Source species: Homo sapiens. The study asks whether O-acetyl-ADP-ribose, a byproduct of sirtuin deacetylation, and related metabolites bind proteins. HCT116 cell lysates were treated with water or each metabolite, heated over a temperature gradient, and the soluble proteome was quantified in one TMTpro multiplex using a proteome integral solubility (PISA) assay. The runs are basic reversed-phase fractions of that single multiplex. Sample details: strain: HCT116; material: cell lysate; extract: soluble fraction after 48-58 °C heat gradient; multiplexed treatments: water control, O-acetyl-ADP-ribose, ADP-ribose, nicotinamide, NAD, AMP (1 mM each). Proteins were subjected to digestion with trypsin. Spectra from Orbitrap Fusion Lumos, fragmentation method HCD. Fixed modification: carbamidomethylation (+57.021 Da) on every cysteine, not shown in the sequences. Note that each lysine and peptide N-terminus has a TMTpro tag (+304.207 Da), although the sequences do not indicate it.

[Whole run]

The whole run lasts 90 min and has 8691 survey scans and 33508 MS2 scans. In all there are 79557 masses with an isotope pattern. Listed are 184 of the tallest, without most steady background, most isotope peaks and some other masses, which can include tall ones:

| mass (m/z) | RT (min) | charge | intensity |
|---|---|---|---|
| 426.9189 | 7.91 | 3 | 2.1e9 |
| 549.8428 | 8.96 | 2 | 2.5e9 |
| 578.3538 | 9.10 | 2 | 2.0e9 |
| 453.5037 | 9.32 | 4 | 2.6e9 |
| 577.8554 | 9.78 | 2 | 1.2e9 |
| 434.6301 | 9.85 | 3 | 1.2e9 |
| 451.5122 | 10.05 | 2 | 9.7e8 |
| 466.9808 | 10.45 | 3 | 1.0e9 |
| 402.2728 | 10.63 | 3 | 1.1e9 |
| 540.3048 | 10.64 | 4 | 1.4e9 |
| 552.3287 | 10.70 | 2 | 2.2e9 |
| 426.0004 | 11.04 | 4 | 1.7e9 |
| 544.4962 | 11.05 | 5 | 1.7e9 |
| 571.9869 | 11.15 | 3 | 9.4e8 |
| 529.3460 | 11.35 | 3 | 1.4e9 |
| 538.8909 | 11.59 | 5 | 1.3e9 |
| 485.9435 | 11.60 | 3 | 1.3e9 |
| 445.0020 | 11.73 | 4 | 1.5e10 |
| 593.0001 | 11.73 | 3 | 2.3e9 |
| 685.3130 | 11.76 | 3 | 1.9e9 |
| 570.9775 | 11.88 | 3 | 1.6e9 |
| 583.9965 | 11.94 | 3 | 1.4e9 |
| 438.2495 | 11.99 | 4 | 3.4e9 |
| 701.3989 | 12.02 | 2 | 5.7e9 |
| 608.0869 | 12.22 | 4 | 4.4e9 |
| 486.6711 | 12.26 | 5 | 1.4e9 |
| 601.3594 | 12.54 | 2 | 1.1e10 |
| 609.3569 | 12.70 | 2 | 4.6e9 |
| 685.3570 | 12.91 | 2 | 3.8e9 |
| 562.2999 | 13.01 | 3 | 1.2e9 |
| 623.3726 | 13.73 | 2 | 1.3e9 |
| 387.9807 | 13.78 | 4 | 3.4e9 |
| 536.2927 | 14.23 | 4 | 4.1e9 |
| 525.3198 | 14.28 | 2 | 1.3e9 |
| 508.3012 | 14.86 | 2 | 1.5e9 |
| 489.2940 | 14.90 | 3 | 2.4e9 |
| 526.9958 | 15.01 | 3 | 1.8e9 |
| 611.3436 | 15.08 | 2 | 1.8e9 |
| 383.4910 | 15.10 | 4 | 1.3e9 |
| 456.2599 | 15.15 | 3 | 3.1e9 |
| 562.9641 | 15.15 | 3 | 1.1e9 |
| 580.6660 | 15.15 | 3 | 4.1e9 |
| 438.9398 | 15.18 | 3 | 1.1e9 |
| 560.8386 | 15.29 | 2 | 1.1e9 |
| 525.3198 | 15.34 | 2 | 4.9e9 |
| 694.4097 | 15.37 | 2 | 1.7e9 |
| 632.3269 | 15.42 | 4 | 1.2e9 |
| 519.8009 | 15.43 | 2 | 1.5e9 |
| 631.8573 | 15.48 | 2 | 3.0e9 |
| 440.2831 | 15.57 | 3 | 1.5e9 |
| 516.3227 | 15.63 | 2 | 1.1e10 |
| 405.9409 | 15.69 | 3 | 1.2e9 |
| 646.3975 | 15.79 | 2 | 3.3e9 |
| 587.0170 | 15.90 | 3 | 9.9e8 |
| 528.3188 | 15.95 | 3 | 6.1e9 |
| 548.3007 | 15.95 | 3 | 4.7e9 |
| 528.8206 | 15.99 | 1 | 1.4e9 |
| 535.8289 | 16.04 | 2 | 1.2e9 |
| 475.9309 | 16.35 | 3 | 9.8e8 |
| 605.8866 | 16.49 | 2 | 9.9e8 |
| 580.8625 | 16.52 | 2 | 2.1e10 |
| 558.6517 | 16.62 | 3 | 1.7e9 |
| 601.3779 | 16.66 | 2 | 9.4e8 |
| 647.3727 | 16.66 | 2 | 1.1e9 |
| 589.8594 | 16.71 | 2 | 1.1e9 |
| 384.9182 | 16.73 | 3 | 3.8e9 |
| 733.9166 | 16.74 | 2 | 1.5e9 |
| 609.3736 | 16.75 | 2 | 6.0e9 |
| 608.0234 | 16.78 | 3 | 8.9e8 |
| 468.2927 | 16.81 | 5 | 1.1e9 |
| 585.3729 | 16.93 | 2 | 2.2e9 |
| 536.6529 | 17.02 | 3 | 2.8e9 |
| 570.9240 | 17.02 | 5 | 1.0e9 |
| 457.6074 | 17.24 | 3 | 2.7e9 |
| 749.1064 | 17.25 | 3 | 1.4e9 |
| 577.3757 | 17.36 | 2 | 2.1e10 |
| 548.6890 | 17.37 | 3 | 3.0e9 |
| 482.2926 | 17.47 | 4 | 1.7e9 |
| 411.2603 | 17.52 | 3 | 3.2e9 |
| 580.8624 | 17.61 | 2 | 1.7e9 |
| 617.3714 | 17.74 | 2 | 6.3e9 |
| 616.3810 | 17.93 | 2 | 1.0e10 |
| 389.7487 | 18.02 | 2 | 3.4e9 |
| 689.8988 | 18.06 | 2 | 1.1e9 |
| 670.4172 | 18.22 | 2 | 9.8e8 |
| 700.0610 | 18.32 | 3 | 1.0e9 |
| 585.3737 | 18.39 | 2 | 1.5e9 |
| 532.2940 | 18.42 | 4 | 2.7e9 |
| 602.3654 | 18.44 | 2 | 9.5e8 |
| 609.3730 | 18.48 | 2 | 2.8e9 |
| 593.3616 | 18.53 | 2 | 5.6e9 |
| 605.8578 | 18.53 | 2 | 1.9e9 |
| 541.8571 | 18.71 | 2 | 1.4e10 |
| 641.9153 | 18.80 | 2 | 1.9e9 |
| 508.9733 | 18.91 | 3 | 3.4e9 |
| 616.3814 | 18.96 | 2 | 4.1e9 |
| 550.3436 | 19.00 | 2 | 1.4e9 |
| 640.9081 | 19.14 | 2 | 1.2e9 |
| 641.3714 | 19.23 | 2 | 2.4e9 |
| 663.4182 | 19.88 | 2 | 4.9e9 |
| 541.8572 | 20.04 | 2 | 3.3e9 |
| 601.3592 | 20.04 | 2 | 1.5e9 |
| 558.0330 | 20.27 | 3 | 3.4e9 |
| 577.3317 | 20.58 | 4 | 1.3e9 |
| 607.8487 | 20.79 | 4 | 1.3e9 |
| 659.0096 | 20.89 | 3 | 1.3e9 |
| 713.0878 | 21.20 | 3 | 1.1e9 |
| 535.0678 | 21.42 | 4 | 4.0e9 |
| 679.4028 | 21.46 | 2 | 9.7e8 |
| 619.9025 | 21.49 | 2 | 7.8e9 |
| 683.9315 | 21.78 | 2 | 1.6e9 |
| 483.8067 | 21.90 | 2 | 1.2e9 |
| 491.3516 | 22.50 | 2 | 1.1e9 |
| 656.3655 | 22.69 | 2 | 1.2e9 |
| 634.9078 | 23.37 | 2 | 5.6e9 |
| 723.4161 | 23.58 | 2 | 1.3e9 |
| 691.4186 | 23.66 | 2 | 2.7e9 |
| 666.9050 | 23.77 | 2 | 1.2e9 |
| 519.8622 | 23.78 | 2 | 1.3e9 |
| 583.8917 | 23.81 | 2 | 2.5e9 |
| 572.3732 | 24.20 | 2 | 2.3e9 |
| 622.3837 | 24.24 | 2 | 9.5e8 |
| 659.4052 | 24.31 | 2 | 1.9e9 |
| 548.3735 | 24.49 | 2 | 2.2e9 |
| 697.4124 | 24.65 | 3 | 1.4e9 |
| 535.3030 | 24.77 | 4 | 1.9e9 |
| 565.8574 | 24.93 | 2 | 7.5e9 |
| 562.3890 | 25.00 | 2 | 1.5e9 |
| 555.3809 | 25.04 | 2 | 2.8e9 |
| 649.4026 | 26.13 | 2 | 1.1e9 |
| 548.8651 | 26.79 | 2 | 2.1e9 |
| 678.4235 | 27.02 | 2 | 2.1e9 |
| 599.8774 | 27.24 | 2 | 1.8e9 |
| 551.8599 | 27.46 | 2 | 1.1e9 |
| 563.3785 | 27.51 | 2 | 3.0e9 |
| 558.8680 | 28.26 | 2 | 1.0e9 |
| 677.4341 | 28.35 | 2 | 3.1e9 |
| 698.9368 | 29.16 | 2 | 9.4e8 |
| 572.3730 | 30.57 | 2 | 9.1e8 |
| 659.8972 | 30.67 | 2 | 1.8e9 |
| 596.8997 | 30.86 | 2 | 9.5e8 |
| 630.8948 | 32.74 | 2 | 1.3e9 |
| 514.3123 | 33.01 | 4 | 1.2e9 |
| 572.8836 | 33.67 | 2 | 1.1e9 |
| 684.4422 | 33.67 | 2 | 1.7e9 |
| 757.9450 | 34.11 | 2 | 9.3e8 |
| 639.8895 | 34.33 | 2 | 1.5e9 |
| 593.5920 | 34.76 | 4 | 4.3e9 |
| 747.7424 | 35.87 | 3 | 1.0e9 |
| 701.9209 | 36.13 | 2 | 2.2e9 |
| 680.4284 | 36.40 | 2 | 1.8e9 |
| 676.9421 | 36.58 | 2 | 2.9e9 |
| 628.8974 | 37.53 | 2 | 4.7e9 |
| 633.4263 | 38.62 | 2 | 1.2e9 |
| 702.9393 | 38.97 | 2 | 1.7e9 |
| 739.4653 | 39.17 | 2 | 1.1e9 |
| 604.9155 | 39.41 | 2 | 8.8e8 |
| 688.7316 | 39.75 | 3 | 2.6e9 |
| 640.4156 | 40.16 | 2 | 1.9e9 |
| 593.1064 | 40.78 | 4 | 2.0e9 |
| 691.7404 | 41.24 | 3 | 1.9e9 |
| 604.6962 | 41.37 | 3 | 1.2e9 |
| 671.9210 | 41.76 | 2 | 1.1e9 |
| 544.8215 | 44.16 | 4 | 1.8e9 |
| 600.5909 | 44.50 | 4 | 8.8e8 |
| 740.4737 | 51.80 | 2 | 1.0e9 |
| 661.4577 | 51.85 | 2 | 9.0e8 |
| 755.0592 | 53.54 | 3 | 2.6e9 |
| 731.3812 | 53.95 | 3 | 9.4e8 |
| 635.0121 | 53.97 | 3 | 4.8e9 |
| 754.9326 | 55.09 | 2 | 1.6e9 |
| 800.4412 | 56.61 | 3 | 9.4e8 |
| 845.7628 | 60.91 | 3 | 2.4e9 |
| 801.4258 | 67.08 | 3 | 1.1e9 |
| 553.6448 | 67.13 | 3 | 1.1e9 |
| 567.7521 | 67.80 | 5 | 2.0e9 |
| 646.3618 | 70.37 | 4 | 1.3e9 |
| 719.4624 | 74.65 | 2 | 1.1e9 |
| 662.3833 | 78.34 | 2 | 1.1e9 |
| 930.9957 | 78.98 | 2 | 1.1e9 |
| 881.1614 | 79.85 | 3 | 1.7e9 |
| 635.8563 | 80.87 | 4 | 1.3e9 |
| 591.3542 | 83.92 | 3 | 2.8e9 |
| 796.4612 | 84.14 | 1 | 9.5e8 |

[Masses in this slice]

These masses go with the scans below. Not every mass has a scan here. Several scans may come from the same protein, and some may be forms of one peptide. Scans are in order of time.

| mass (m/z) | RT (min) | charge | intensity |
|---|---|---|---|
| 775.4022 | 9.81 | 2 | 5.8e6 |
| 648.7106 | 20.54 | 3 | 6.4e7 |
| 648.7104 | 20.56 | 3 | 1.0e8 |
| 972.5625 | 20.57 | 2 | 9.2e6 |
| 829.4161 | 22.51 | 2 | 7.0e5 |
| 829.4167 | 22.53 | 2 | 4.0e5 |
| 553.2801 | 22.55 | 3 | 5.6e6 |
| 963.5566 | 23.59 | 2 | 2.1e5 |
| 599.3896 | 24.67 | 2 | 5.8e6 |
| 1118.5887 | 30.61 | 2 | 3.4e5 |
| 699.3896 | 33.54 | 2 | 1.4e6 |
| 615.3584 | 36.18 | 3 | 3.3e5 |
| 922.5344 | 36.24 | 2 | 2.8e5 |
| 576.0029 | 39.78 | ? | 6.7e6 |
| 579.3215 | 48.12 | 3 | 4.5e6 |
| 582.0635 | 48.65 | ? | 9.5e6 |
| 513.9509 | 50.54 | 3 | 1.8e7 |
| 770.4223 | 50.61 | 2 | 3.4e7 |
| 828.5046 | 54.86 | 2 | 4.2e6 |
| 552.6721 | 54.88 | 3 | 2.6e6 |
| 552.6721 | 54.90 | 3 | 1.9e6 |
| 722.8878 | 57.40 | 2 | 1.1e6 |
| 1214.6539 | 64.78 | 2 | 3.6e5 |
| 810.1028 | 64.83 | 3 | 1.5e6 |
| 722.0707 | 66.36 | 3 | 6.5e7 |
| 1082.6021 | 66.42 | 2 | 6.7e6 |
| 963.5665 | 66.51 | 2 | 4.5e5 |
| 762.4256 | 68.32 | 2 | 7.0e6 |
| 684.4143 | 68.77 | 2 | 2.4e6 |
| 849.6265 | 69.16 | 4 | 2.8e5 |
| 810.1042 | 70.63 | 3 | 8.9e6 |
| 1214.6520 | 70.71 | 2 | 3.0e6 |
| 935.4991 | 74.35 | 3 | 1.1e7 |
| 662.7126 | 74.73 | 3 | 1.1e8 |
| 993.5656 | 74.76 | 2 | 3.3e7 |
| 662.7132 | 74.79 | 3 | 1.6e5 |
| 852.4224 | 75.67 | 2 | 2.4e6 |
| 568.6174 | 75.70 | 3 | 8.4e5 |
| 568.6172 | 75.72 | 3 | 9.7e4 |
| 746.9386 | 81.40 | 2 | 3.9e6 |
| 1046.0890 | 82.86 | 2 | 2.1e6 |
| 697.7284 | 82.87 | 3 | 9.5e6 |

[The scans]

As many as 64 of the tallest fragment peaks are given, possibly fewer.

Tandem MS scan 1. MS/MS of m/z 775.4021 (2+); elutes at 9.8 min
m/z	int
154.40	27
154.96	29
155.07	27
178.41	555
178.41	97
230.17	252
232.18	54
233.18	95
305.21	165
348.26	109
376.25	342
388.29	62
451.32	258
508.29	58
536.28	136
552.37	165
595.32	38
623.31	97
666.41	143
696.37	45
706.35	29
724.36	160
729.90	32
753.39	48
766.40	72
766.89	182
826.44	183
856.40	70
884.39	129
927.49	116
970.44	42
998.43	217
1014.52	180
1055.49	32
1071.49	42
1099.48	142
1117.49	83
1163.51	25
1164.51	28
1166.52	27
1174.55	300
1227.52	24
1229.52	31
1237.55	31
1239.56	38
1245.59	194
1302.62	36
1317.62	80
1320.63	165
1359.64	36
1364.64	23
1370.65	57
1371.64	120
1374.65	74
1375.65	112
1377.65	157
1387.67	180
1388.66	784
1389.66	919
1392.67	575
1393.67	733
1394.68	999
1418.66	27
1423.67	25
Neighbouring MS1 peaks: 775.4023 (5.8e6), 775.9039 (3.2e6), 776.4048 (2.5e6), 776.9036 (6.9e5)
Rank 1: ACSTCNTK (0.99)
From: LIM and senescent cell antigen-like-containing domain protein 1 (LIMS1, P48059)
Fragment annotation: y1 at 451.32, y2 at 552.37, y3 at 666.41, y4 at 826.44, y5 at 927.49, y6 at 1014.52, y7 at 1174.55, b1 at 376.25, b2 at 536.28, b3 at 623.31, b4 at 724.36, b5 at 884.39, b6 at 998.43, b7 at 1099.48, b4-H2O at 706.35, a1 at 348.26, a2 at 508.29, a3 at 595.32, a4 at 696.37, a5 at 856.40, a6 at 970.44, a7 at 1071.49, precursor-H2O++ at 766.40, precursor-NH3++ at 766.89, whole tag at 305.21

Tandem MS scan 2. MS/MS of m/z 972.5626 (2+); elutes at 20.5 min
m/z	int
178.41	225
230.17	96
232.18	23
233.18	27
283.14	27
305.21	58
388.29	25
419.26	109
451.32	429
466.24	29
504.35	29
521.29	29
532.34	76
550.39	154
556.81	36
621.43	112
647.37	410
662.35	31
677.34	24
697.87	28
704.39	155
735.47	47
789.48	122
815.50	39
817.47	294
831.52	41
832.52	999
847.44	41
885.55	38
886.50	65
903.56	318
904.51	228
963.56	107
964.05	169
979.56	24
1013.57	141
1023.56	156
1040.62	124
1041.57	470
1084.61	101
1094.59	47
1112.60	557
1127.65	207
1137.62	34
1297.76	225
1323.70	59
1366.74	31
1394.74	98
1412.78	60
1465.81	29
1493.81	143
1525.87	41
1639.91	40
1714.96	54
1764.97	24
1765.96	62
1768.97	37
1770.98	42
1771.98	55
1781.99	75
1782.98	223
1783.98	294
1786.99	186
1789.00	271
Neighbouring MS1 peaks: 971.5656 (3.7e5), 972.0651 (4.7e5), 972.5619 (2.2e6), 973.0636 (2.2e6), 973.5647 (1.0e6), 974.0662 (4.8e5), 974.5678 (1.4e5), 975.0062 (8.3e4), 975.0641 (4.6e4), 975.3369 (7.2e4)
Rank 1: NLDGISHAPNAVK (0.99)
From: Gamma-glutamyl hydrolase (GGH, Q92820)
Fragment annotation: y1 at 451.32, y2 at 550.39, y3 at 621.43, y4 at 735.47, y5 at 832.52, y6 at 903.56, y7 at 1040.62, y8 at 1127.65, y10 at 1297.76, y11 at 1412.78, y12 at 1525.87, b1 at 419.26, b2 at 532.34, b3 at 647.37, b4 at 704.39, b5 at 817.47, b6 at 904.51, b7 at 1041.57, b7++ at 521.29, b8 at 1112.60, b8++ at 556.81, b10 at 1323.70, b10++ at 662.35, b11 at 1394.74, b11++ at 697.87, b12 at 1493.81, y5-NH3 at 815.50, b6-H2O at 886.50, b7-H2O at 1023.56, b8-H2O at 1094.59, a2 at 504.35, a5 at 789.48, a7 at 1013.57, a8 at 1084.61, a11 at 1366.74, a12 at 1465.81, precursor-H2O++ at 963.56, precursor-NH3++ at 964.05, internal APN at 283.14, whole tag at 305.21

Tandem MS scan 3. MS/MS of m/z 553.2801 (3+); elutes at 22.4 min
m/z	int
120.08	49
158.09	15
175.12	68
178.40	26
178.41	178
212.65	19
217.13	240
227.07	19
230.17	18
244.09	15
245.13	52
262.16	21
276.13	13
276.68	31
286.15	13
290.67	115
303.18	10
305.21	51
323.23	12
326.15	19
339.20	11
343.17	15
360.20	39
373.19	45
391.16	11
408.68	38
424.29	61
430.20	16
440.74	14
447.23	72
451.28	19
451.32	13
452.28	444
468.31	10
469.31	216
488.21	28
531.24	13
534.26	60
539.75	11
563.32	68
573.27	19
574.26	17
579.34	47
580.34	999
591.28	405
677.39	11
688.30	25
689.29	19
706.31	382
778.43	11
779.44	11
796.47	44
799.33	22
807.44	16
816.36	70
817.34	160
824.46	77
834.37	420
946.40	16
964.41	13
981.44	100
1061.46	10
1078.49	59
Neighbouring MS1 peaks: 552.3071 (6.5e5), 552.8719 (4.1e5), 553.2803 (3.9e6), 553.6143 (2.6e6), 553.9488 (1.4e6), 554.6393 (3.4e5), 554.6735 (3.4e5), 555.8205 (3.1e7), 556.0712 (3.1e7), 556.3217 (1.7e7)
Rank 1: FQPFQDGSSGQR (0.99)
From: MMS19 nucleotide excision repair protein homolog (MMS19, Q96T76)
Fragment annotation: y1 at 175.12, y2 at 303.18, y3 at 360.20, y4 at 447.23, y5 at 534.26, y6 at 591.28, y7 at 706.31, y8 at 834.37, y9 at 981.44, y10 at 1078.49, y10++ at 539.75, b1 at 452.28, b2 at 580.34, b3 at 677.39, b4 at 824.46, y1-NH3 at 158.09, y2-NH3 at 286.15, y3-NH3 at 343.17, y4-NH3 at 430.20, y6-H2O at 573.27, y6-NH3 at 574.26, y7-H2O at 688.30, y7-NH3 at 689.29, y8-H2O at 816.36, y8-NH3 at 817.34, y8-H2O++ at 408.68, y9-NH3 at 964.41, y10-NH3 at 1061.46, y10-NH3++ at 531.24, b2-NH3 at 563.32, b4-NH3 at 807.44, a1 at 424.29, a4 at 796.47, internal PF-CO at 217.13, internal QD at 244.09, internal PF at 245.13, internal FQ at 276.13, internal QPF at 373.19, internal FQD at 391.16, internal PFQD at 488.21, immonium F at 120.08, whole tag at 305.21

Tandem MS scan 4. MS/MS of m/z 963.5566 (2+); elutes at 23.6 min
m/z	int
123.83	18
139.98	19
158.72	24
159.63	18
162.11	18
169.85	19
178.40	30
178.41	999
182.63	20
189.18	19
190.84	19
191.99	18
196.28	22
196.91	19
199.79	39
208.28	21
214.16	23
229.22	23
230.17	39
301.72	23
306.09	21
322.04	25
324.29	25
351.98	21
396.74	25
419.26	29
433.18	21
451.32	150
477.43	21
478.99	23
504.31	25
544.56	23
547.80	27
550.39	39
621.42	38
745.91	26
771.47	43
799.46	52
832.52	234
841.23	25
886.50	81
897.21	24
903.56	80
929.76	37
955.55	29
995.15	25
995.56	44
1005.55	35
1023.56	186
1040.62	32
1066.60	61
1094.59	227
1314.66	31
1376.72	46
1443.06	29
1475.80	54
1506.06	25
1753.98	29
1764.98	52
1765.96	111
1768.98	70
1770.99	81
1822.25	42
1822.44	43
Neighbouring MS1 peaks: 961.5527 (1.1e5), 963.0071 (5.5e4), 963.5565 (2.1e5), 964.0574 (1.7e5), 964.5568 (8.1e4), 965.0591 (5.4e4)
Relative to scan 2, the neutral mass is about 18.01 Da lighter. The peaks in common include that scan's b1, y1, y2, y3, y5, y6 and y7. Shifted by that mass, divided by the ion's charge: that scan's b5 to 799.46, b6 to 886.50, b7 to 1023.56, b8 to 1094.59, b8++ to 547.80.
Rank 1: NLD[Dehydrated]GISHAPNAVK (0.85)
From: Gamma-glutamyl hydrolase (GGH, Q92820)
Fragment annotation: y1 at 451.32, y2 at 550.39, y3 at 621.42, y5 at 832.52, y6 at 903.56, y7 at 1040.62, b1 at 419.26, b5 at 799.46, b6 at 886.50, b7 at 1023.56, b8 at 1094.59, b8++ at 547.80, b11 at 1376.72, b12 at 1475.80, y12-NH3++ at 745.91, b7-H2O at 1005.55, a5 at 771.47, a7 at 995.56, a8 at 1066.60

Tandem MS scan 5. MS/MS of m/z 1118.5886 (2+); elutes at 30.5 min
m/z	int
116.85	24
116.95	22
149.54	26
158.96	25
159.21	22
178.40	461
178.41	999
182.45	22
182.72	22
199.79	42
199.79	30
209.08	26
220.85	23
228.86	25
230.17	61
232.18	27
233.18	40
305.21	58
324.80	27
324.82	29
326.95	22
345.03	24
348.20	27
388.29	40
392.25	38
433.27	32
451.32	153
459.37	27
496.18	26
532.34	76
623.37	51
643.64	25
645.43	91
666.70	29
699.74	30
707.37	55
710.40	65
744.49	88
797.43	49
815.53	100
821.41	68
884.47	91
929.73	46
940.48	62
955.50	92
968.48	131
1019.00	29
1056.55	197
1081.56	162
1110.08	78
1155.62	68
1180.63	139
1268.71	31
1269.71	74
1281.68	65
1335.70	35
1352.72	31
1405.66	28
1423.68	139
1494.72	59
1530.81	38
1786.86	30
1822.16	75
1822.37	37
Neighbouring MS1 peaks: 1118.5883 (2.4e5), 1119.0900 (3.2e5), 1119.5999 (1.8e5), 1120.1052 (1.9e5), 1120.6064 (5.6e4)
Rank 1: SSNNNFLVTASSSGDK (0.99)
From: Protein NEDD1 (NEDD1, Q8NHV4)
Fragment annotation: y1 at 451.32, y3 at 623.37, y4 at 710.40, y5 at 797.43, y6 at 884.47, y7 at 955.50, y8 at 1056.55, y9 at 1155.62, y10 at 1268.71, b1 at 392.25, b4 at 707.37, b5 at 821.41, b6 at 968.48, b7 at 1081.56, b8 at 1180.63, b9 at 1281.68, b10 at 1352.72, b10-NH3 at 1335.70, a6 at 940.48, precursor-NH3++ at 1110.08, whole tag at 305.21

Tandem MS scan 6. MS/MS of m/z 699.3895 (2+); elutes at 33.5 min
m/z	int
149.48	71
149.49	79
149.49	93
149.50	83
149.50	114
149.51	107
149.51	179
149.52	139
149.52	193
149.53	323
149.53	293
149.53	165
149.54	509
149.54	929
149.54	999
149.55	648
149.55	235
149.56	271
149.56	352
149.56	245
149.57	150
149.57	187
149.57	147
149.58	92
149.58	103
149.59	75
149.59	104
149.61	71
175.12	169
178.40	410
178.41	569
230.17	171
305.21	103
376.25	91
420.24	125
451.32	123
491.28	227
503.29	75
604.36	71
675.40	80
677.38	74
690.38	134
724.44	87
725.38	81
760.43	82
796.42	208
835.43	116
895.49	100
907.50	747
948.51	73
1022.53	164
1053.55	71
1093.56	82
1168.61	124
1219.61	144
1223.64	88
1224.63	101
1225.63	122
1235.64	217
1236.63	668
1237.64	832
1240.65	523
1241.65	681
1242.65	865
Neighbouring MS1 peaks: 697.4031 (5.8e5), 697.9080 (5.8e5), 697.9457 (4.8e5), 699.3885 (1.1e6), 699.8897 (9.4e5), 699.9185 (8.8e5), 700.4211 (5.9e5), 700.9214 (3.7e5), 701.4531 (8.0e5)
Rank 1: ADFSAVGTIGR (0.90)
From: PH domain leucine-rich repeat-containing protein phosphatase 1 (PHLPP1, O60346)
Fragment annotation: y1 at 175.12, y5 at 503.29, y8 at 760.43, y9 at 907.50, y10 at 1022.53, b1 at 376.25, b2 at 491.28, b4 at 725.38, b5 at 796.42, b6 at 895.49, b8 at 1053.55, precursor-H2O++ at 690.38, whole tag at 305.21

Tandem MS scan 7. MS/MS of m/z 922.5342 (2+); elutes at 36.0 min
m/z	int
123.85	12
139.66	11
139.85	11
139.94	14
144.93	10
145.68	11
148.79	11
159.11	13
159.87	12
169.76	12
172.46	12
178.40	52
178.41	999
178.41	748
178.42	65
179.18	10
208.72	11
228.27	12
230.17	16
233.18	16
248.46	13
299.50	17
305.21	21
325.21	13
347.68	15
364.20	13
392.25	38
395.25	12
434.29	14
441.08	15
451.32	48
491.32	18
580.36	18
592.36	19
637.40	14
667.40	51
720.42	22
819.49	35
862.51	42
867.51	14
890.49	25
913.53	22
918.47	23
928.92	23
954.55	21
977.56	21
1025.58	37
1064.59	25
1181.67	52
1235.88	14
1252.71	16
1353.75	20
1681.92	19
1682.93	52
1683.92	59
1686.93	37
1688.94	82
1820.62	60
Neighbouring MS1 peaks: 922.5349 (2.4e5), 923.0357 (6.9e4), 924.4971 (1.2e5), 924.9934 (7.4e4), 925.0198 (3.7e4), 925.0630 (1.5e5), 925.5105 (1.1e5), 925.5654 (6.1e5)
Rank 1: SVTAGVASSLSEK (0.99)
From: Protein NEDD1 (NEDD1, Q8NHV4)
Fragment annotation: y1 at 451.32, y2 at 580.36, y3 at 667.40, y5 at 867.51, y6 at 954.55, y7 at 1025.58, y9 at 1181.67, y10 at 1252.71, y11 at 1353.75, b1 at 392.25, b2 at 491.32, b3 at 592.36, b5 at 720.42, b6 at 819.49, b8 at 977.56, b9 at 1064.59, y1-NH3 at 434.29, precursor-H2O++ at 913.53, whole tag at 305.21

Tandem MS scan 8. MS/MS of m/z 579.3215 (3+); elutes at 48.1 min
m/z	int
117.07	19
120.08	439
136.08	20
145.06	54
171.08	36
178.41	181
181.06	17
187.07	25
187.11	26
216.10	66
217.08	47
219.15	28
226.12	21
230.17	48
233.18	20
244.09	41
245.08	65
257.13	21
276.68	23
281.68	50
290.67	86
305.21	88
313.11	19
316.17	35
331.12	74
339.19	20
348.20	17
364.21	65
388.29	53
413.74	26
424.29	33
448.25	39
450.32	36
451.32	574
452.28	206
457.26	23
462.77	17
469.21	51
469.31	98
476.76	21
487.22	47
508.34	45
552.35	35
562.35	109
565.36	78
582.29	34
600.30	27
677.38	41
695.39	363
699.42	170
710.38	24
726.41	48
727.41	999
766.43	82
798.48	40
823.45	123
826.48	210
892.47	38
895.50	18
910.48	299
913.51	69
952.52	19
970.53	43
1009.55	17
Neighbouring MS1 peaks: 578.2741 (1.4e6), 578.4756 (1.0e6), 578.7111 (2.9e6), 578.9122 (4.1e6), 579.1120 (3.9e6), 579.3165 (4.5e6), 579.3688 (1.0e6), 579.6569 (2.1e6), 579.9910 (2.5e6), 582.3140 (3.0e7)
Rank 1: FQFVSGADEK (0.99)
From: Elongator complex protein 2 (ELP2, Q6IA86)
Fragment annotation: y1 at 451.32, y3 at 695.39, y3++ at 348.20, y4 at 766.43, y5 at 823.45, y6 at 910.48, y7 at 1009.55, b1 at 452.28, b3 at 727.41, b4 at 826.48, b5 at 913.51, b6 at 970.53, y2-H2O at 562.35, y2-H2O++ at 281.68, y3-H2O at 677.38, y3-H2O++ at 339.19, y6-H2O at 892.47, b3-NH3 at 710.38, b5-H2O at 895.50, b6-H2O at 952.52, a1 at 424.29, a2 at 552.35, a3 at 699.42, a4 at 798.48, internal SG-CO at 117.07, internal SG at 145.06, internal AD at 187.07, internal VS at 187.11, internal SGA at 216.10, internal DE-CO at 217.08, internal GAD at 244.09, internal DE at 245.08, internal SGAD at 331.12, immonium F at 120.08, whole tag at 305.21

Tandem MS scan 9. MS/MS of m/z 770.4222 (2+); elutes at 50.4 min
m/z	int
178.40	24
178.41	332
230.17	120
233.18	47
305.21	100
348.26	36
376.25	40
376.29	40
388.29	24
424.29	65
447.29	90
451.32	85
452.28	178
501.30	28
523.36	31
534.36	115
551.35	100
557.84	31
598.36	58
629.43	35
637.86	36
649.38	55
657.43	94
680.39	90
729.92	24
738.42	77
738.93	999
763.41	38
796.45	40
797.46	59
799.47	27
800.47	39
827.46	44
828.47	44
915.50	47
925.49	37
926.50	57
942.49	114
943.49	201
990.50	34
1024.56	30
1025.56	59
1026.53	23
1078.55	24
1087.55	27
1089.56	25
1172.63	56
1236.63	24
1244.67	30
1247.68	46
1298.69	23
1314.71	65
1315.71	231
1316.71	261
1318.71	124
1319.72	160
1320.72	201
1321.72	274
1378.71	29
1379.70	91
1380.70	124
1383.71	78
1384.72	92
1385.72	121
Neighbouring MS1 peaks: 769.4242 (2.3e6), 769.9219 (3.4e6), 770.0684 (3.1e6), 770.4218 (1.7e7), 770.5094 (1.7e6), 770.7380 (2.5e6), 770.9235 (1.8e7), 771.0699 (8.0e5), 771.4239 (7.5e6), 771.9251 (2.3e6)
Rank 1: FVEFDM[Oxidation]K (0.85)
From: LIM and senescent cell antigen-like-containing domain protein 1 (LIMS1, P48059) (or a close relative)
Fragment annotation: y1 at 451.32, y2 at 598.36, b1 at 452.28, b2 at 551.35, b3 at 680.39, b4 at 827.46, b5 at 942.49, y2-CH4SO at 534.36, y3-CH4SO at 649.38, y4-CH4SO at 796.45, y5-CH4SO at 925.49, y6-CH4SO at 1024.56, a1 at 424.29, a2 at 523.36, a4 at 799.47, precursor-CH4SO++ at 738.42, whole tag at 305.21, b4 isotope at 828.47

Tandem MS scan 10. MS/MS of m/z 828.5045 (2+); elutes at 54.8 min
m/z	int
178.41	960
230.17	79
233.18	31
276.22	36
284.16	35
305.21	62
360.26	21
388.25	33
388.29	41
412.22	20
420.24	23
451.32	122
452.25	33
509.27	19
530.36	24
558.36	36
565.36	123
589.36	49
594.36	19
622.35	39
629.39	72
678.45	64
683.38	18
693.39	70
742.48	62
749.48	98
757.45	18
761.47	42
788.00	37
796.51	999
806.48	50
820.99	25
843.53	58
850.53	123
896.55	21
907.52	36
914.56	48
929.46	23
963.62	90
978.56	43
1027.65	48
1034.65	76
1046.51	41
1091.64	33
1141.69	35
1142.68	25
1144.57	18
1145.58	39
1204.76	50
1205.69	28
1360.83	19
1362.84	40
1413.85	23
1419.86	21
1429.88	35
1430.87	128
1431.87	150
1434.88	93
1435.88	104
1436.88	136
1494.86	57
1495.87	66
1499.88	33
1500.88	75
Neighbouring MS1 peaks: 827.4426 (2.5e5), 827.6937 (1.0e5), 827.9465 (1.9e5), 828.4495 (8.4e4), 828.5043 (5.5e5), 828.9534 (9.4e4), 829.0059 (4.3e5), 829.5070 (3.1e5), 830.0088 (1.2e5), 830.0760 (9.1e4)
Rank 1: M[Oxidation]GLALTALNK (0.99)
From: Small glutamine-rich tetratricopeptide repeat-containing protein beta (SGTB, Q96EQ0)
Fragment annotation: y1 at 451.32, y2 at 565.36, y3 at 678.45, y4 at 749.48, y5 at 850.53, y6 at 963.62, y7 at 1034.65, y9 at 1204.76, b1 at 452.25, b2 at 509.27, b3 at 622.35, b4 at 693.39, b5 at 806.48, b6 at 907.52, b7 at 978.56, b8 at 1091.64, b9 at 1205.69, b3-CH4SO at 558.36, b4-CH4SO at 629.39, b5-CH4SO at 742.48, b6-CH4SO at 843.53, b7-CH4SO at 914.56, b8-CH4SO at 1027.65, b9-CH4SO at 1141.69, a3 at 594.36, precursor-CH4SO++ at 796.51, whole tag at 305.21

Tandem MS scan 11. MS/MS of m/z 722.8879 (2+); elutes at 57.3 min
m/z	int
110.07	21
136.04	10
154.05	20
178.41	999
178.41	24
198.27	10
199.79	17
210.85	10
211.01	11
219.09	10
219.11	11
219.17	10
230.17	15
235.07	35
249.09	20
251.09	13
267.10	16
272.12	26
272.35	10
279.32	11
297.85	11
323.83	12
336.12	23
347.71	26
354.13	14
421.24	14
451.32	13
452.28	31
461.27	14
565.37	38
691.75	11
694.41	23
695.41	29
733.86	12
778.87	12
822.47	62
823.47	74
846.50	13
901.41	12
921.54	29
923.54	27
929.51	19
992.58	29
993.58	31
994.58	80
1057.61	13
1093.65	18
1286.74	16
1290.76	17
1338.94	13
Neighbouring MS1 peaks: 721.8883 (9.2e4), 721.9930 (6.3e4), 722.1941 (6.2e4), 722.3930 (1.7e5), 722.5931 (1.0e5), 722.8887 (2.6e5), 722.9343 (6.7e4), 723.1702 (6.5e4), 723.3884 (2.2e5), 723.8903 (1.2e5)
Rank 1: FIEQVAVSM[Oxidation]T (0.90)
From: Pterin-4-alpha-carbinolamine dehydratase (PCBD1, P61457)
Fragment annotation: y2 at 267.10, y3 at 354.13, b1 at 452.28, b2 at 565.37, b3 at 694.41, b4 at 822.47, b5 at 921.54, b6 at 992.58, y2-H2O at 249.09, y3-H2O at 336.12, b6 isotope at 993.58

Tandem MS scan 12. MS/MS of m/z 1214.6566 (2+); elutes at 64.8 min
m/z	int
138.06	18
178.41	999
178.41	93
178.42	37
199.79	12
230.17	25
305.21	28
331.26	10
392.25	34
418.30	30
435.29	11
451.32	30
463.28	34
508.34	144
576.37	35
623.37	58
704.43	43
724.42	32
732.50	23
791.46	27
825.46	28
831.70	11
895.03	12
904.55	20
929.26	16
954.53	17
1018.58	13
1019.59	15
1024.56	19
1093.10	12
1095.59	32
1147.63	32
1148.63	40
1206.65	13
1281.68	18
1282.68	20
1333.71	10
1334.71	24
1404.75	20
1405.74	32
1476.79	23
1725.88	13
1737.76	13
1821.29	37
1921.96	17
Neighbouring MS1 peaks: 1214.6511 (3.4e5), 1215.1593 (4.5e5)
Rank 1: SALQSINEWAAQTTDGK (0.99)
From: Serpin H1 (SERPINH1, P50454)
Fragment annotation: y1 at 451.32, y2 at 508.34, y3 at 623.37, y4 at 724.42, y5 at 825.46, y7 at 1024.56, y8 at 1095.59, y9 at 1281.68, b1 at 392.25, b2 at 463.28, b3 at 576.37, b4 at 704.43, b5 at 791.46, b6 at 904.55, b7 at 1018.58, b8 at 1147.63, b9 at 1333.71, b10 at 1404.75, a2 at 435.29, whole tag at 305.21, b7 isotope at 1019.59, b8 isotope at 1148.63, y9 isotope at 1282.68, b10 isotope at 1405.74

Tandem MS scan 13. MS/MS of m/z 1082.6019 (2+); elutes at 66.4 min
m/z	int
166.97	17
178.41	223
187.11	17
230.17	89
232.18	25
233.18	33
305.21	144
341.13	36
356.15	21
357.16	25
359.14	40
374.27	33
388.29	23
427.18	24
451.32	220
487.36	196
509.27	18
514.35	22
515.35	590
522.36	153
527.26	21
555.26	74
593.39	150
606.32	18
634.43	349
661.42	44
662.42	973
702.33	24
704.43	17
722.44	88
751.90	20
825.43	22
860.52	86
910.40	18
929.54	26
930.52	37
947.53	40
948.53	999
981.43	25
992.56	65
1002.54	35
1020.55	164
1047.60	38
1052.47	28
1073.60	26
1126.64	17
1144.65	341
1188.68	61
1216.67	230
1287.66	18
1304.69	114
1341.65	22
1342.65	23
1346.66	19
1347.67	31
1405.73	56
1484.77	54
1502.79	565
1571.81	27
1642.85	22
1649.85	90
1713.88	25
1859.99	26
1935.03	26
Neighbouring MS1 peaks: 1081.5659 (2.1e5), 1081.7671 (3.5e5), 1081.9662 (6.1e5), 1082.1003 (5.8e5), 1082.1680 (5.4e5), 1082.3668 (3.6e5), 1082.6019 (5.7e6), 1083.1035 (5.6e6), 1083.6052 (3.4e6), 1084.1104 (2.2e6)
Rank 1: PLFPTCPVPEEAAK (0.99)
From: Large neutral amino acids transporter small subunit 1 (SLC7A5, Q01650) (or a close relative)
Fragment annotation: y1 at 451.32, y2 at 522.36, y3 at 593.39, y4 at 722.44, y6 at 948.53, y7 at 1047.60, y8 at 1144.65, y9 at 1304.69, y10 at 1405.73, y11 at 1502.79, y11++ at 751.90, y12 at 1649.85, y12++ at 825.43, b2 at 515.35, b3 at 662.42, b5 at 860.52, b6 at 1020.55, b8 at 1216.67, b11 at 1571.81, b12 at 1642.85, b13 at 1713.88, y4-H2O at 704.43, y6-H2O at 930.52, y8-H2O at 1126.64, y9-NH3 at 1287.66, y11-H2O at 1484.77, b6-H2O at 1002.54, a1 at 374.27, a2 at 487.36, a3 at 634.43, a6 at 992.56, a8 at 1188.68, precursor-H2O++ at 1073.60, internal PTC-H2O at 341.13, internal PEE at 356.15, internal CPV at 357.16, internal PTC at 359.14, internal PEEA at 427.18, internal PTCPV at 555.26, whole tag at 305.21

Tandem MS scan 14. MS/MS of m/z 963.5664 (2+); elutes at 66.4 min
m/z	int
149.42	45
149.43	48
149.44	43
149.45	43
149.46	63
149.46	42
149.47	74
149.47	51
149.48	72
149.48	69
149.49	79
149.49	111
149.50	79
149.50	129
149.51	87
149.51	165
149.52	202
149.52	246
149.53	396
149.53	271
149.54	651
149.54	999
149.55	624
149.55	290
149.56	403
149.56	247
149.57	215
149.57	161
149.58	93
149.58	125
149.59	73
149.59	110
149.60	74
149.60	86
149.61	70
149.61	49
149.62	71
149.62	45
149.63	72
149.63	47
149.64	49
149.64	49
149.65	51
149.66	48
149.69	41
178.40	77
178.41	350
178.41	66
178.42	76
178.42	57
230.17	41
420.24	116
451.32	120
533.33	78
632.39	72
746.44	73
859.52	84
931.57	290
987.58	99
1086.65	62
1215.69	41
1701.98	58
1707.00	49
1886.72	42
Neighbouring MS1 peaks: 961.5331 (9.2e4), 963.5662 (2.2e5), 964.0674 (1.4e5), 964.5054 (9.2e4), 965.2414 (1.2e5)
Rank 1: DIVNLQVEM[Oxidation]IK (0.90)
From: Protein NEDD1 (NEDD1, Q8NHV4)
Fragment annotation: y1 at 451.32, b1 at 420.24, b2 at 533.33, b3 at 632.39, b4 at 746.44, b5 at 859.52, b6 at 987.58, b7 at 1086.65, b8 at 1215.69, precursor-CH4SO++ at 931.57

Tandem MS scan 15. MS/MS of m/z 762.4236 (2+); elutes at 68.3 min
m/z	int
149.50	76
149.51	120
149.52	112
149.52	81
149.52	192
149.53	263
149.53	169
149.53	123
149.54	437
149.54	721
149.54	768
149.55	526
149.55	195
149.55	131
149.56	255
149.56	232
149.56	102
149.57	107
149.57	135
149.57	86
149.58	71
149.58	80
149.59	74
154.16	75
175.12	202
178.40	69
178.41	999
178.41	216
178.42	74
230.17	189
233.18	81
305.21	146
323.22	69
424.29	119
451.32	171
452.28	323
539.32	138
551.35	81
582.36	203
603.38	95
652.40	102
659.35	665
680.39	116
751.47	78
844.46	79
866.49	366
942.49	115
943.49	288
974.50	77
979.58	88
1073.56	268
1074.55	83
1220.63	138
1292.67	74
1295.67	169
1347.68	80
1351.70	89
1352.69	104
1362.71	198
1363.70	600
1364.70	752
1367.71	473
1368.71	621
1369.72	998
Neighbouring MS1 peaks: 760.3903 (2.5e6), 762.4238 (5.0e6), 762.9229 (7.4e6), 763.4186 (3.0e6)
Relative to scan 9, the neutral mass is about 16.00 Da lighter. The peaks in common include that scan's b1, b2, b3, b5 and y1. Shifted by that mass: scan 9's y2 to 582.36.
Rank 1: FVEFDMK (0.70)
From: LIM and senescent cell antigen-like-containing domain protein 1 (LIMS1, P48059) (or a close relative), if the peptide is right
Fragment annotation: y1 at 451.32, y2 at 582.36, y4 at 844.46, b1 at 452.28, b2 at 551.35, b3 at 680.39, b5 at 942.49, a1 at 424.29, a3 at 652.40, whole tag at 305.21

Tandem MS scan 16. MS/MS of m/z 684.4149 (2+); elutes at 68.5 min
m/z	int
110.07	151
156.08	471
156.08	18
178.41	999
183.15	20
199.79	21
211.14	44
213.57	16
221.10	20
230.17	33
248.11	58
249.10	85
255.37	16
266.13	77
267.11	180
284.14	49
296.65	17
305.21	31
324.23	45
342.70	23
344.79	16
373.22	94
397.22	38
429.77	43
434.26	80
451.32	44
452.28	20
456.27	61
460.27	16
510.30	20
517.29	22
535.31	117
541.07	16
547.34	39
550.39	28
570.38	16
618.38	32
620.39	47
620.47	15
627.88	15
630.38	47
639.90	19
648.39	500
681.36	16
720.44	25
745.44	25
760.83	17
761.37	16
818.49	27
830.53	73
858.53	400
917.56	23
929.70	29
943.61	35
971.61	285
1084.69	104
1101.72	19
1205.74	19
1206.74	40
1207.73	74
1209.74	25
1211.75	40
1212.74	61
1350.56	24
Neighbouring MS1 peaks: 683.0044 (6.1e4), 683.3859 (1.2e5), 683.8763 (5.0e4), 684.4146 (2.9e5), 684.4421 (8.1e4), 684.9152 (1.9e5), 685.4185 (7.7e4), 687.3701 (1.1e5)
Rank 1: ETLPLLLQH (0.99)
From: MMS19 nucleotide excision repair protein homolog (MMS19, Q96T76)
Fragment annotation: y1 at 156.08, y2 at 284.14, y3 at 397.22, y4 at 510.30, y6 at 720.44, b1 at 434.26, b2 at 535.31, b3 at 648.39, b4 at 745.44, b5 at 858.53, b6 at 971.61, b7 at 1084.69, b8 at 1212.74, y2-H2O at 266.13, y2-NH3 at 267.11, b2-H2O at 517.29, b3-H2O at 630.38, a3 at 620.39, a5 at 830.53, a6 at 943.61, internal LP-CO at 183.15, internal LP at 211.14, internal LPL at 324.23, immonium H at 110.07, whole tag at 305.21

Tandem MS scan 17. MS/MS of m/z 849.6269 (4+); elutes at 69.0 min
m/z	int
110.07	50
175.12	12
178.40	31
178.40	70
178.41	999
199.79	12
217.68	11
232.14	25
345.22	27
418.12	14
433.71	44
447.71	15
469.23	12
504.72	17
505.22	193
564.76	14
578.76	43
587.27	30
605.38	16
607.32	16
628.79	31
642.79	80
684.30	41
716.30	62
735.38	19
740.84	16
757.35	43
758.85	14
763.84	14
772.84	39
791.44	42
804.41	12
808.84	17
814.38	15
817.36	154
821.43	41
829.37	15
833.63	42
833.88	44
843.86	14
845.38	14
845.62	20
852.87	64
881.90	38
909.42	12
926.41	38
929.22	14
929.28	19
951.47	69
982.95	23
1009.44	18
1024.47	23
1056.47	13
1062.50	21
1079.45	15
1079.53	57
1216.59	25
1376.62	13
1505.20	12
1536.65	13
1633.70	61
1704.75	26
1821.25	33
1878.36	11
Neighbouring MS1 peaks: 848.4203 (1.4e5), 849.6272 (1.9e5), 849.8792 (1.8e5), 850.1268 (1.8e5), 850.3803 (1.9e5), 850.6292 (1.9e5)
Rank 1: YCEHDFQM[Oxidation]LFAPCCHQCGEFIIGR (0.99)
From: LIM and senescent cell antigen-like-containing domain protein 1 (LIMS1, P48059) (or a close relative)
Fragment annotation: y1 at 175.12, y2 at 232.14, y3 at 345.22, y5 at 605.38, y7 at 791.44, y8 at 951.47, y9 at 1079.53, y10 at 1216.59, y11 at 1376.62, y12 at 1536.65, y13 at 1633.70, y13++ at 817.36, y14 at 1704.75, y14++ at 852.87, y15++ at 926.41, y16++ at 982.95, y17++ at 1056.47, b3 at 757.35, b4++ at 447.71, b5 at 1009.44, b5++ at 505.22, b6++ at 578.76, b7++ at 642.79, b8++ at 716.30, b9++ at 772.84, b11++ at 881.90, y9-NH3 at 1062.50, y13-NH3++ at 808.84, y14-H2O++ at 843.86, y17-CH4SO++ at 1024.47, b9-H2O++ at 763.84, precursor-CH4SO++++ at 833.63, precursor-NH3++++ at 845.38, internal PCC at 418.12, immonium H at 110.07, precursor-CH4SO++++ isotope at 833.88, precursor-NH3++++ isotope at 845.62

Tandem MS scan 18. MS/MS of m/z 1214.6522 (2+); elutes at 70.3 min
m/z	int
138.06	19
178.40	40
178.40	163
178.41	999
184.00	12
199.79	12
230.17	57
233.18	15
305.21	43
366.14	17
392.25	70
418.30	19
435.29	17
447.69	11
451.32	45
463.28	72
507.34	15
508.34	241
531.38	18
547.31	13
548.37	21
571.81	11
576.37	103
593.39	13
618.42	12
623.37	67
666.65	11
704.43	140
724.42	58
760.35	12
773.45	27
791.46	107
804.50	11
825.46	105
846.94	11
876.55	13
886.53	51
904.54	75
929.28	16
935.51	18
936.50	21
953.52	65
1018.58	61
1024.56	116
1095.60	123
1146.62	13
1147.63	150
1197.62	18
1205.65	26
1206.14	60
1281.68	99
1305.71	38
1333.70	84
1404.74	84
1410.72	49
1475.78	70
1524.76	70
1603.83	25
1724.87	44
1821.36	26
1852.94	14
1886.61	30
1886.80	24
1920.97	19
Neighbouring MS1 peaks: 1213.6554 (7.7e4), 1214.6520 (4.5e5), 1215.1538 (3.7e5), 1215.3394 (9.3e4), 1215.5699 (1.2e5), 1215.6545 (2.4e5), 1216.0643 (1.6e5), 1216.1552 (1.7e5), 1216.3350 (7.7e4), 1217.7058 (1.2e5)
Same precursor as scan 12, but 6 min later. The peaks in common include scan 12's y1, y2, y3, y4, y5, y7, y8 and y9.
Rank 1: SALQSINEWAAQTTDGK (0.99)
From: Serpin H1 (SERPINH1, P50454)
Fragment annotation: y1 at 451.32, y2 at 508.34, y3 at 623.37, y4 at 724.42, y5 at 825.46, y6 at 953.52, y7 at 1024.56, y8 at 1095.60, y9 at 1281.68, y10 at 1410.72, y11 at 1524.76, y13 at 1724.87, y14 at 1852.94, b1 at 392.25, b2 at 463.28, b3 at 576.37, b4 at 704.43, b5 at 791.46, b6 at 904.54, b7 at 1018.58, b8 at 1147.63, b9 at 1333.70, b10 at 1404.74, b11 at 1475.78, b12 at 1603.83, b15 at 1920.97, y6-H2O at 935.51, y6-NH3 at 936.50, b5-H2O at 773.45, b6-H2O at 886.53, a2 at 435.29, a3 at 548.37, a6 at 876.55, a9 at 1305.71, precursor-H2O++ at 1205.65, precursor-NH3++ at 1206.14, whole tag at 305.21

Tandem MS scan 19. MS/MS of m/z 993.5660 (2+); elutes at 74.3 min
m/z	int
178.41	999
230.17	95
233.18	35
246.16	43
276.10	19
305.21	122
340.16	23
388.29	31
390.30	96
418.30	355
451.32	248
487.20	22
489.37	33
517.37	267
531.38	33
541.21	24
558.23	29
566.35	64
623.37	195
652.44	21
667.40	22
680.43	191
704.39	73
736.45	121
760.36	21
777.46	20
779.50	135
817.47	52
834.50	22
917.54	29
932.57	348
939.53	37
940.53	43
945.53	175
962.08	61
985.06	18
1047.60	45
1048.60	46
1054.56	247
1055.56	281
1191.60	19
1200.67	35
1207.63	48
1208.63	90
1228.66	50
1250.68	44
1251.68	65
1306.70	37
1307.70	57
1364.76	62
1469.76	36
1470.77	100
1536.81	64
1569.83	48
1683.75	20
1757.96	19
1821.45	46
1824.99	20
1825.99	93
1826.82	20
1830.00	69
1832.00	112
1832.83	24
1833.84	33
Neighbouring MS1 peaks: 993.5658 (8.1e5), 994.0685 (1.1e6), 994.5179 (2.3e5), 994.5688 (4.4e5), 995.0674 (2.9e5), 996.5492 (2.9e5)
Rank 1: LVYVCDPVLGDK (0.99)
From: Pyridoxal kinase (PDXK, O00764)
Fragment annotation: y1 at 451.32, y2 at 566.35, y3 at 623.37, y4 at 736.45, y6 at 932.57, y7 at 1047.60, y8 at 1207.63, y9 at 1306.70, y10 at 1469.76, b1 at 418.30, b2 at 517.37, b3 at 680.43, b4 at 779.50, b5 at 939.53, b6 at 1054.56, b8 at 1250.68, a1 at 390.30, a2 at 489.37, a3 at 652.44, whole tag at 305.21, b5 isotope at 940.53, y7 isotope at 1048.60, b6 isotope at 1055.56, b8 isotope at 1251.68, y9 isotope at 1307.70

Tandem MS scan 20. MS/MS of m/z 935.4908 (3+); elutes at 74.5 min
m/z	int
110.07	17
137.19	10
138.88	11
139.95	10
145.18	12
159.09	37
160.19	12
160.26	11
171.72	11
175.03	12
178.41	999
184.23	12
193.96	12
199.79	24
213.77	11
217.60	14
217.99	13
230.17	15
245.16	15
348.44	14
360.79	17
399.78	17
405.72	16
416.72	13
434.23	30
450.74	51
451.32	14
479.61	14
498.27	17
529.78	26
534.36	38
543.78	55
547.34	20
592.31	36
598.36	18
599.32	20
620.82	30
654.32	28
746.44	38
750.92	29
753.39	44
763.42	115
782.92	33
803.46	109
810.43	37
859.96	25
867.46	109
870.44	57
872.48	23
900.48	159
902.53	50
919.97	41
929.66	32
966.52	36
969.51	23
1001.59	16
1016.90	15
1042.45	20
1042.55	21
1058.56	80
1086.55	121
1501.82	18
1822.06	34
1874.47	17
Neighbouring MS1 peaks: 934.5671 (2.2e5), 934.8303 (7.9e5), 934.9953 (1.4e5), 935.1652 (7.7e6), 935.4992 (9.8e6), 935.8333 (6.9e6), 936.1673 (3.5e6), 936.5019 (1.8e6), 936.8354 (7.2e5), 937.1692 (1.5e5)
Rank 1: IETDHWPGPPSFAVVGPDM[Oxidation]K (0.99)
From: Actin-binding LIM protein 1 (ABLIM1, O14639)
Fragment annotation: y1 at 451.32, y2 at 598.36, y4 at 810.43, y4++ at 405.72, y5 at 867.46, y5++ at 434.23, y6 at 966.52, y12++ at 782.92, y14++ at 859.96, b2 at 547.34, b4 at 763.42, b5 at 900.48, b5++ at 450.74, b6 at 1086.55, b6++ at 543.78, b7++ at 592.31, b8++ at 620.82, b13++ at 870.44, b14++ at 919.97, b15++ at 969.51, y2-CH4SO at 534.36, y4-CH4SO at 746.44, y5-CH4SO at 803.46, y6-CH4SO at 902.53, y7-CH4SO at 1001.59, y12-CH4SO++ at 750.92, a5 at 872.48, a6 at 1058.56, internal PPSFAV at 599.32, immonium H at 110.07, immonium W at 159.09

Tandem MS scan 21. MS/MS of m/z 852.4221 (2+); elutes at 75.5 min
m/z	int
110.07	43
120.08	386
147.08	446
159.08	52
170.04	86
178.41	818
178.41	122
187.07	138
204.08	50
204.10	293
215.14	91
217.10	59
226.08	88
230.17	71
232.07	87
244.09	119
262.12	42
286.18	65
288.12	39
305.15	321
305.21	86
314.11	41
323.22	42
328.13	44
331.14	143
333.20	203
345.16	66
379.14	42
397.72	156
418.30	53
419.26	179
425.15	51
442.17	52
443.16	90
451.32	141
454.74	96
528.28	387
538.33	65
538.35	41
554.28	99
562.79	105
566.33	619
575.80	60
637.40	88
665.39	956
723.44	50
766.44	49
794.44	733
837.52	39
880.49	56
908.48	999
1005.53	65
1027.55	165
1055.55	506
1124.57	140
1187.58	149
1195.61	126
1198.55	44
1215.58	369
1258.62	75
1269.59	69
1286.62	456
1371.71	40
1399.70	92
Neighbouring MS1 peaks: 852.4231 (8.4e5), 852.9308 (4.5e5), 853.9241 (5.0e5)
Rank 1: NFVENFCAITGQ (0.99)
From: Elongator complex protein 2 (ELP2, Q6IA86)
Fragment annotation: y1 at 147.08, y2 at 204.10, y3 at 305.15, b1 at 419.26, b2 at 566.33, b3 at 665.39, b4 at 794.44, b5 at 908.48, b6 at 1055.55, b7 at 1215.58, b8 at 1286.62, b9 at 1399.70, y2-NH3 at 187.07, y3-NH3 at 288.12, b7-NH3 at 1198.55, b8-NH3 at 1269.59, a2 at 538.33, a3 at 637.40, a4 at 766.44, a5 at 880.49, a6 at 1027.55, a7 at 1187.58, a8 at 1258.62, a9 at 1371.71, internal TG at 159.08, internal CA-CO at 204.08, internal IT at 215.14, internal EN-H2O at 226.08, internal CA at 232.07, internal EN at 244.09, internal NF at 262.12, internal AIT at 286.18, internal CAI at 345.16, internal FCA at 379.14, immonium F at 120.08, whole tag at 305.21

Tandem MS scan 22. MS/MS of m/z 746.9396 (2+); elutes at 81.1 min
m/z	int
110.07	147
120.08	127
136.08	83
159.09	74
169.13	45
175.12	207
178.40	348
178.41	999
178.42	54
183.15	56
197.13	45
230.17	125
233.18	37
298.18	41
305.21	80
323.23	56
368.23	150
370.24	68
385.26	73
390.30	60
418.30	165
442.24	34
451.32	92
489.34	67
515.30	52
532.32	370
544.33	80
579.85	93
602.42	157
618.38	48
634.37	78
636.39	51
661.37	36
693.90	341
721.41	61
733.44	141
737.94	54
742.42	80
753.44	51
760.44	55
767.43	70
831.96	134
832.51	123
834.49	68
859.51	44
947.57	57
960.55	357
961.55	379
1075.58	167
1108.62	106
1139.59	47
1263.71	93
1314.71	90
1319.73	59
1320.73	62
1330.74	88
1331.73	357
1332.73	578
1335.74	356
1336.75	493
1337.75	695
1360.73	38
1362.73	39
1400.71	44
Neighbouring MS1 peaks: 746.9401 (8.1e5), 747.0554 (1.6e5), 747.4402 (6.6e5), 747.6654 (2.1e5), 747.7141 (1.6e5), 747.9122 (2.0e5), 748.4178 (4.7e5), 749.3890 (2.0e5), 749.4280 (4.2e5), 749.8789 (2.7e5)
Rank 1: LDTVVEFPIR (0.99)
From: Ubiquitin carboxyl-terminal hydrolase 4 (USP4, Q13107)
Fragment annotation: y1 at 175.12, y3 at 385.26, y4 at 532.32, y5 at 661.37, y6 at 760.44, y7 at 859.51, y8 at 960.55, y9 at 1075.58, b1 at 418.30, b3 at 634.37, b4 at 733.44, b5 at 832.51, b6 at 961.55, b7 at 1108.62, y3-NH3 at 368.23, y4-NH3 at 515.30, y6-H2O at 742.42, a1 at 390.30, precursor-H2O++ at 737.94, immonium F at 120.08, whole tag at 305.21

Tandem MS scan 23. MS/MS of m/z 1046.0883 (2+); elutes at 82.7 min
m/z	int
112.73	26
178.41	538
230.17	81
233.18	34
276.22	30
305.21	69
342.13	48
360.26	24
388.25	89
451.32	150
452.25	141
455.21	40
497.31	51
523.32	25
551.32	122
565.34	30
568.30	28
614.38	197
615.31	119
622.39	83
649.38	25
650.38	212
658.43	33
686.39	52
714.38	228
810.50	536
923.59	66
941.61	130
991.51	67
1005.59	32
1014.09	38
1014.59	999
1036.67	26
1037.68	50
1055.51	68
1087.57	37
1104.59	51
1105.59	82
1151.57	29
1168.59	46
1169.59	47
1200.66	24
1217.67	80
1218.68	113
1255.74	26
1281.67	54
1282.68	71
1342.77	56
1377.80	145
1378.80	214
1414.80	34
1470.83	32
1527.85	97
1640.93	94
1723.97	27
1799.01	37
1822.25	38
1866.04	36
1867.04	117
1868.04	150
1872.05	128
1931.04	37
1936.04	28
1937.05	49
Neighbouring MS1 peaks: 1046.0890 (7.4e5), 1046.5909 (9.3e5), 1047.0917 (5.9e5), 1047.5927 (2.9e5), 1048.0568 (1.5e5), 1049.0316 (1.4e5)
Rank 1: M[Oxidation]YVPEDLLPVYK (0.99)
From: Pyridoxal kinase (PDXK, O00764)
Fragment annotation: y1 at 451.32, y2 at 614.38, y4 at 810.50, y5 at 923.59, y6 at 1036.67, y9 at 1377.80, b1 at 452.25, b2 at 615.31, b3 at 714.38, b6 at 1055.51, b7 at 1168.59, b8 at 1281.67, b2-CH4SO at 551.32, b3-CH4SO at 650.38, b6-CH4SO at 991.51, b7-CH4SO at 1104.59, b8-CH4SO at 1217.67, a3 at 686.39, precursor-CH4SO++ at 1014.09, internal PED at 342.13, internal PEDL at 455.21, internal PEDLL at 568.30, whole tag at 305.21, b7 isotope at 1169.59, b8-CH4SO isotope at 1218.68, b8 isotope at 1282.68, y9 isotope at 1378.80

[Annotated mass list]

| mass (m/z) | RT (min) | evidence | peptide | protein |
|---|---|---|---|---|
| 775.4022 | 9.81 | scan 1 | ACSTCNTK | LIMS1 |
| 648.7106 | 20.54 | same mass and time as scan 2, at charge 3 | NLDGISHAPNAVK | GGH |
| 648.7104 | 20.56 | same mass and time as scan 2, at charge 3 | NLDGISHAPNAVK | GGH |
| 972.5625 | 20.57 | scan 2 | NLDGISHAPNAVK | GGH |
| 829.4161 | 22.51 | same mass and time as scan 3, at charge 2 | FQPFQDGSSGQR | MMS19 |
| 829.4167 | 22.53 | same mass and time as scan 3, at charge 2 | FQPFQDGSSGQR | MMS19 |
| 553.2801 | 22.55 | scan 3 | FQPFQDGSSGQR | MMS19 |
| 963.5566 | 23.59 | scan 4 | NLD[Dehydrated]GISHAPNAVK | GGH |
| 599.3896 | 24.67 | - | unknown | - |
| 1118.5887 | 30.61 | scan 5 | SSNNNFLVTASSSGDK | NEDD1 |
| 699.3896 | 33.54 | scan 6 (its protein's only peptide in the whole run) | ADFSAVGTIGR | PHLPP1 (rests on one peptide) |
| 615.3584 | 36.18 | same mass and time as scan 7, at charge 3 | SVTAGVASSLSEK | NEDD1 |
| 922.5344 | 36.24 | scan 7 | SVTAGVASSLSEK | NEDD1 |
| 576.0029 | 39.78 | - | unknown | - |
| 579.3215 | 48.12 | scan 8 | FQFVSGADEK | ELP2 |
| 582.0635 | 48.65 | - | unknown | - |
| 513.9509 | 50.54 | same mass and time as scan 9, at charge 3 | FVEFDM[Oxidation]K | LIMS1 (or a close relative) |
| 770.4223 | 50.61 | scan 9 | FVEFDM[Oxidation]K | LIMS1 (or a close relative) |
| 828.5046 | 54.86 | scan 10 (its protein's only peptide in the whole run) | M[Oxidation]GLALTALNK | SGTB (rests on one peptide) |
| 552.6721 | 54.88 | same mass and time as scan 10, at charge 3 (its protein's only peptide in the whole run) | M[Oxidation]GLALTALNK | SGTB (rests on one peptide) |
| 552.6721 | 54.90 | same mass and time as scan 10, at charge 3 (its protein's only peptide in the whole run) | M[Oxidation]GLALTALNK | SGTB (rests on one peptide) |
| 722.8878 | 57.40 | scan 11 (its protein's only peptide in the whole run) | FIEQVAVSM[Oxidation]T | PCBD1 (rests on one peptide) |
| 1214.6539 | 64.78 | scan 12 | SALQSINEWAAQTTDGK | SERPINH1 |
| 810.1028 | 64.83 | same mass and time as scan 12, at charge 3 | SALQSINEWAAQTTDGK | SERPINH1 |
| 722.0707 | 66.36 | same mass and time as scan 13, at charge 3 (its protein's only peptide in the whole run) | PLFPTCPVPEEAAK | SLC7A5 (or a close relative) (rests on one peptide) |
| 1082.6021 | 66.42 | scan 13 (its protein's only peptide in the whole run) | PLFPTCPVPEEAAK | SLC7A5 (or a close relative) (rests on one peptide) |
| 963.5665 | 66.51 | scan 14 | DIVNLQVEM[Oxidation]IK | NEDD1 |
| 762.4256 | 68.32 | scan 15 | FVEFDMK (uncertain) | LIMS1 (or a close relative), if the peptide is right |
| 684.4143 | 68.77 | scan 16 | ETLPLLLQH | MMS19 |
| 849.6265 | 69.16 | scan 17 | YCEHDFQM[Oxidation]LFAPCCHQCGEFIIGR | LIMS1 (or a close relative) |
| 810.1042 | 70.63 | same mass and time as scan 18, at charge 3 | SALQSINEWAAQTTDGK | SERPINH1 |
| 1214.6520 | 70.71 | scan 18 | SALQSINEWAAQTTDGK | SERPINH1 |
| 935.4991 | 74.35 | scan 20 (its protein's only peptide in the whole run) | IETDHWPGPPSFAVVGPDM[Oxidation]K | ABLIM1 (rests on one peptide) |
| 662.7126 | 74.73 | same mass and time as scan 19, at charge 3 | LVYVCDPVLGDK | PDXK |
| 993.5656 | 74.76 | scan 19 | LVYVCDPVLGDK | PDXK |
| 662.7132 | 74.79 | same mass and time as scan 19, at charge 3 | LVYVCDPVLGDK | PDXK |
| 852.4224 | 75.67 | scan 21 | NFVENFCAITGQ | ELP2 |
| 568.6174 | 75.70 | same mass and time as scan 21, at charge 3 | NFVENFCAITGQ | ELP2 |
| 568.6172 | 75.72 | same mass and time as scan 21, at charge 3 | NFVENFCAITGQ | ELP2 |
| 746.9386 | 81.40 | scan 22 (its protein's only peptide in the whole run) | LDTVVEFPIR | USP4 (rests on one peptide) |
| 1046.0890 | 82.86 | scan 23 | M[Oxidation]YVPEDLLPVYK | PDXK |
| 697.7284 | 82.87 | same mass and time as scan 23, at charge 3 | M[Oxidation]YVPEDLLPVYK | PDXK |

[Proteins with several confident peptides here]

- Scans 1, 9 and 17: 3 peptides of LIM and senescent cell antigen-like-containing domain protein 1 (LIMS1, P48059). These scans cover residues 58-81, 277-284 and 291-297 of its 325 residues. 2 of the peptides could also come from a close relative. Scan 15 may belong here too.
- Scans 3 and 16: 2 peptides of MMS19 nucleotide excision repair protein homolog (MMS19, Q96T76). These scans cover residues 571-579 and 701-712 of its 1030 residues.
- Scans 5, 7 and 14: 3 peptides of Protein NEDD1 (NEDD1, Q8NHV4). These scans cover residues 43-58, 558-570 and 610-620 of its 660 residues.
- Scans 8 and 21: 2 peptides of Elongator complex protein 2 (ELP2, Q6IA86). These scans cover residues 450-459 and 469-480 of its 826 residues.
- Scans 19 and 23: 2 peptides of Pyridoxal kinase (PDXK, O00764). These scans cover residues 108-119 and 126-137 of its 312 residues.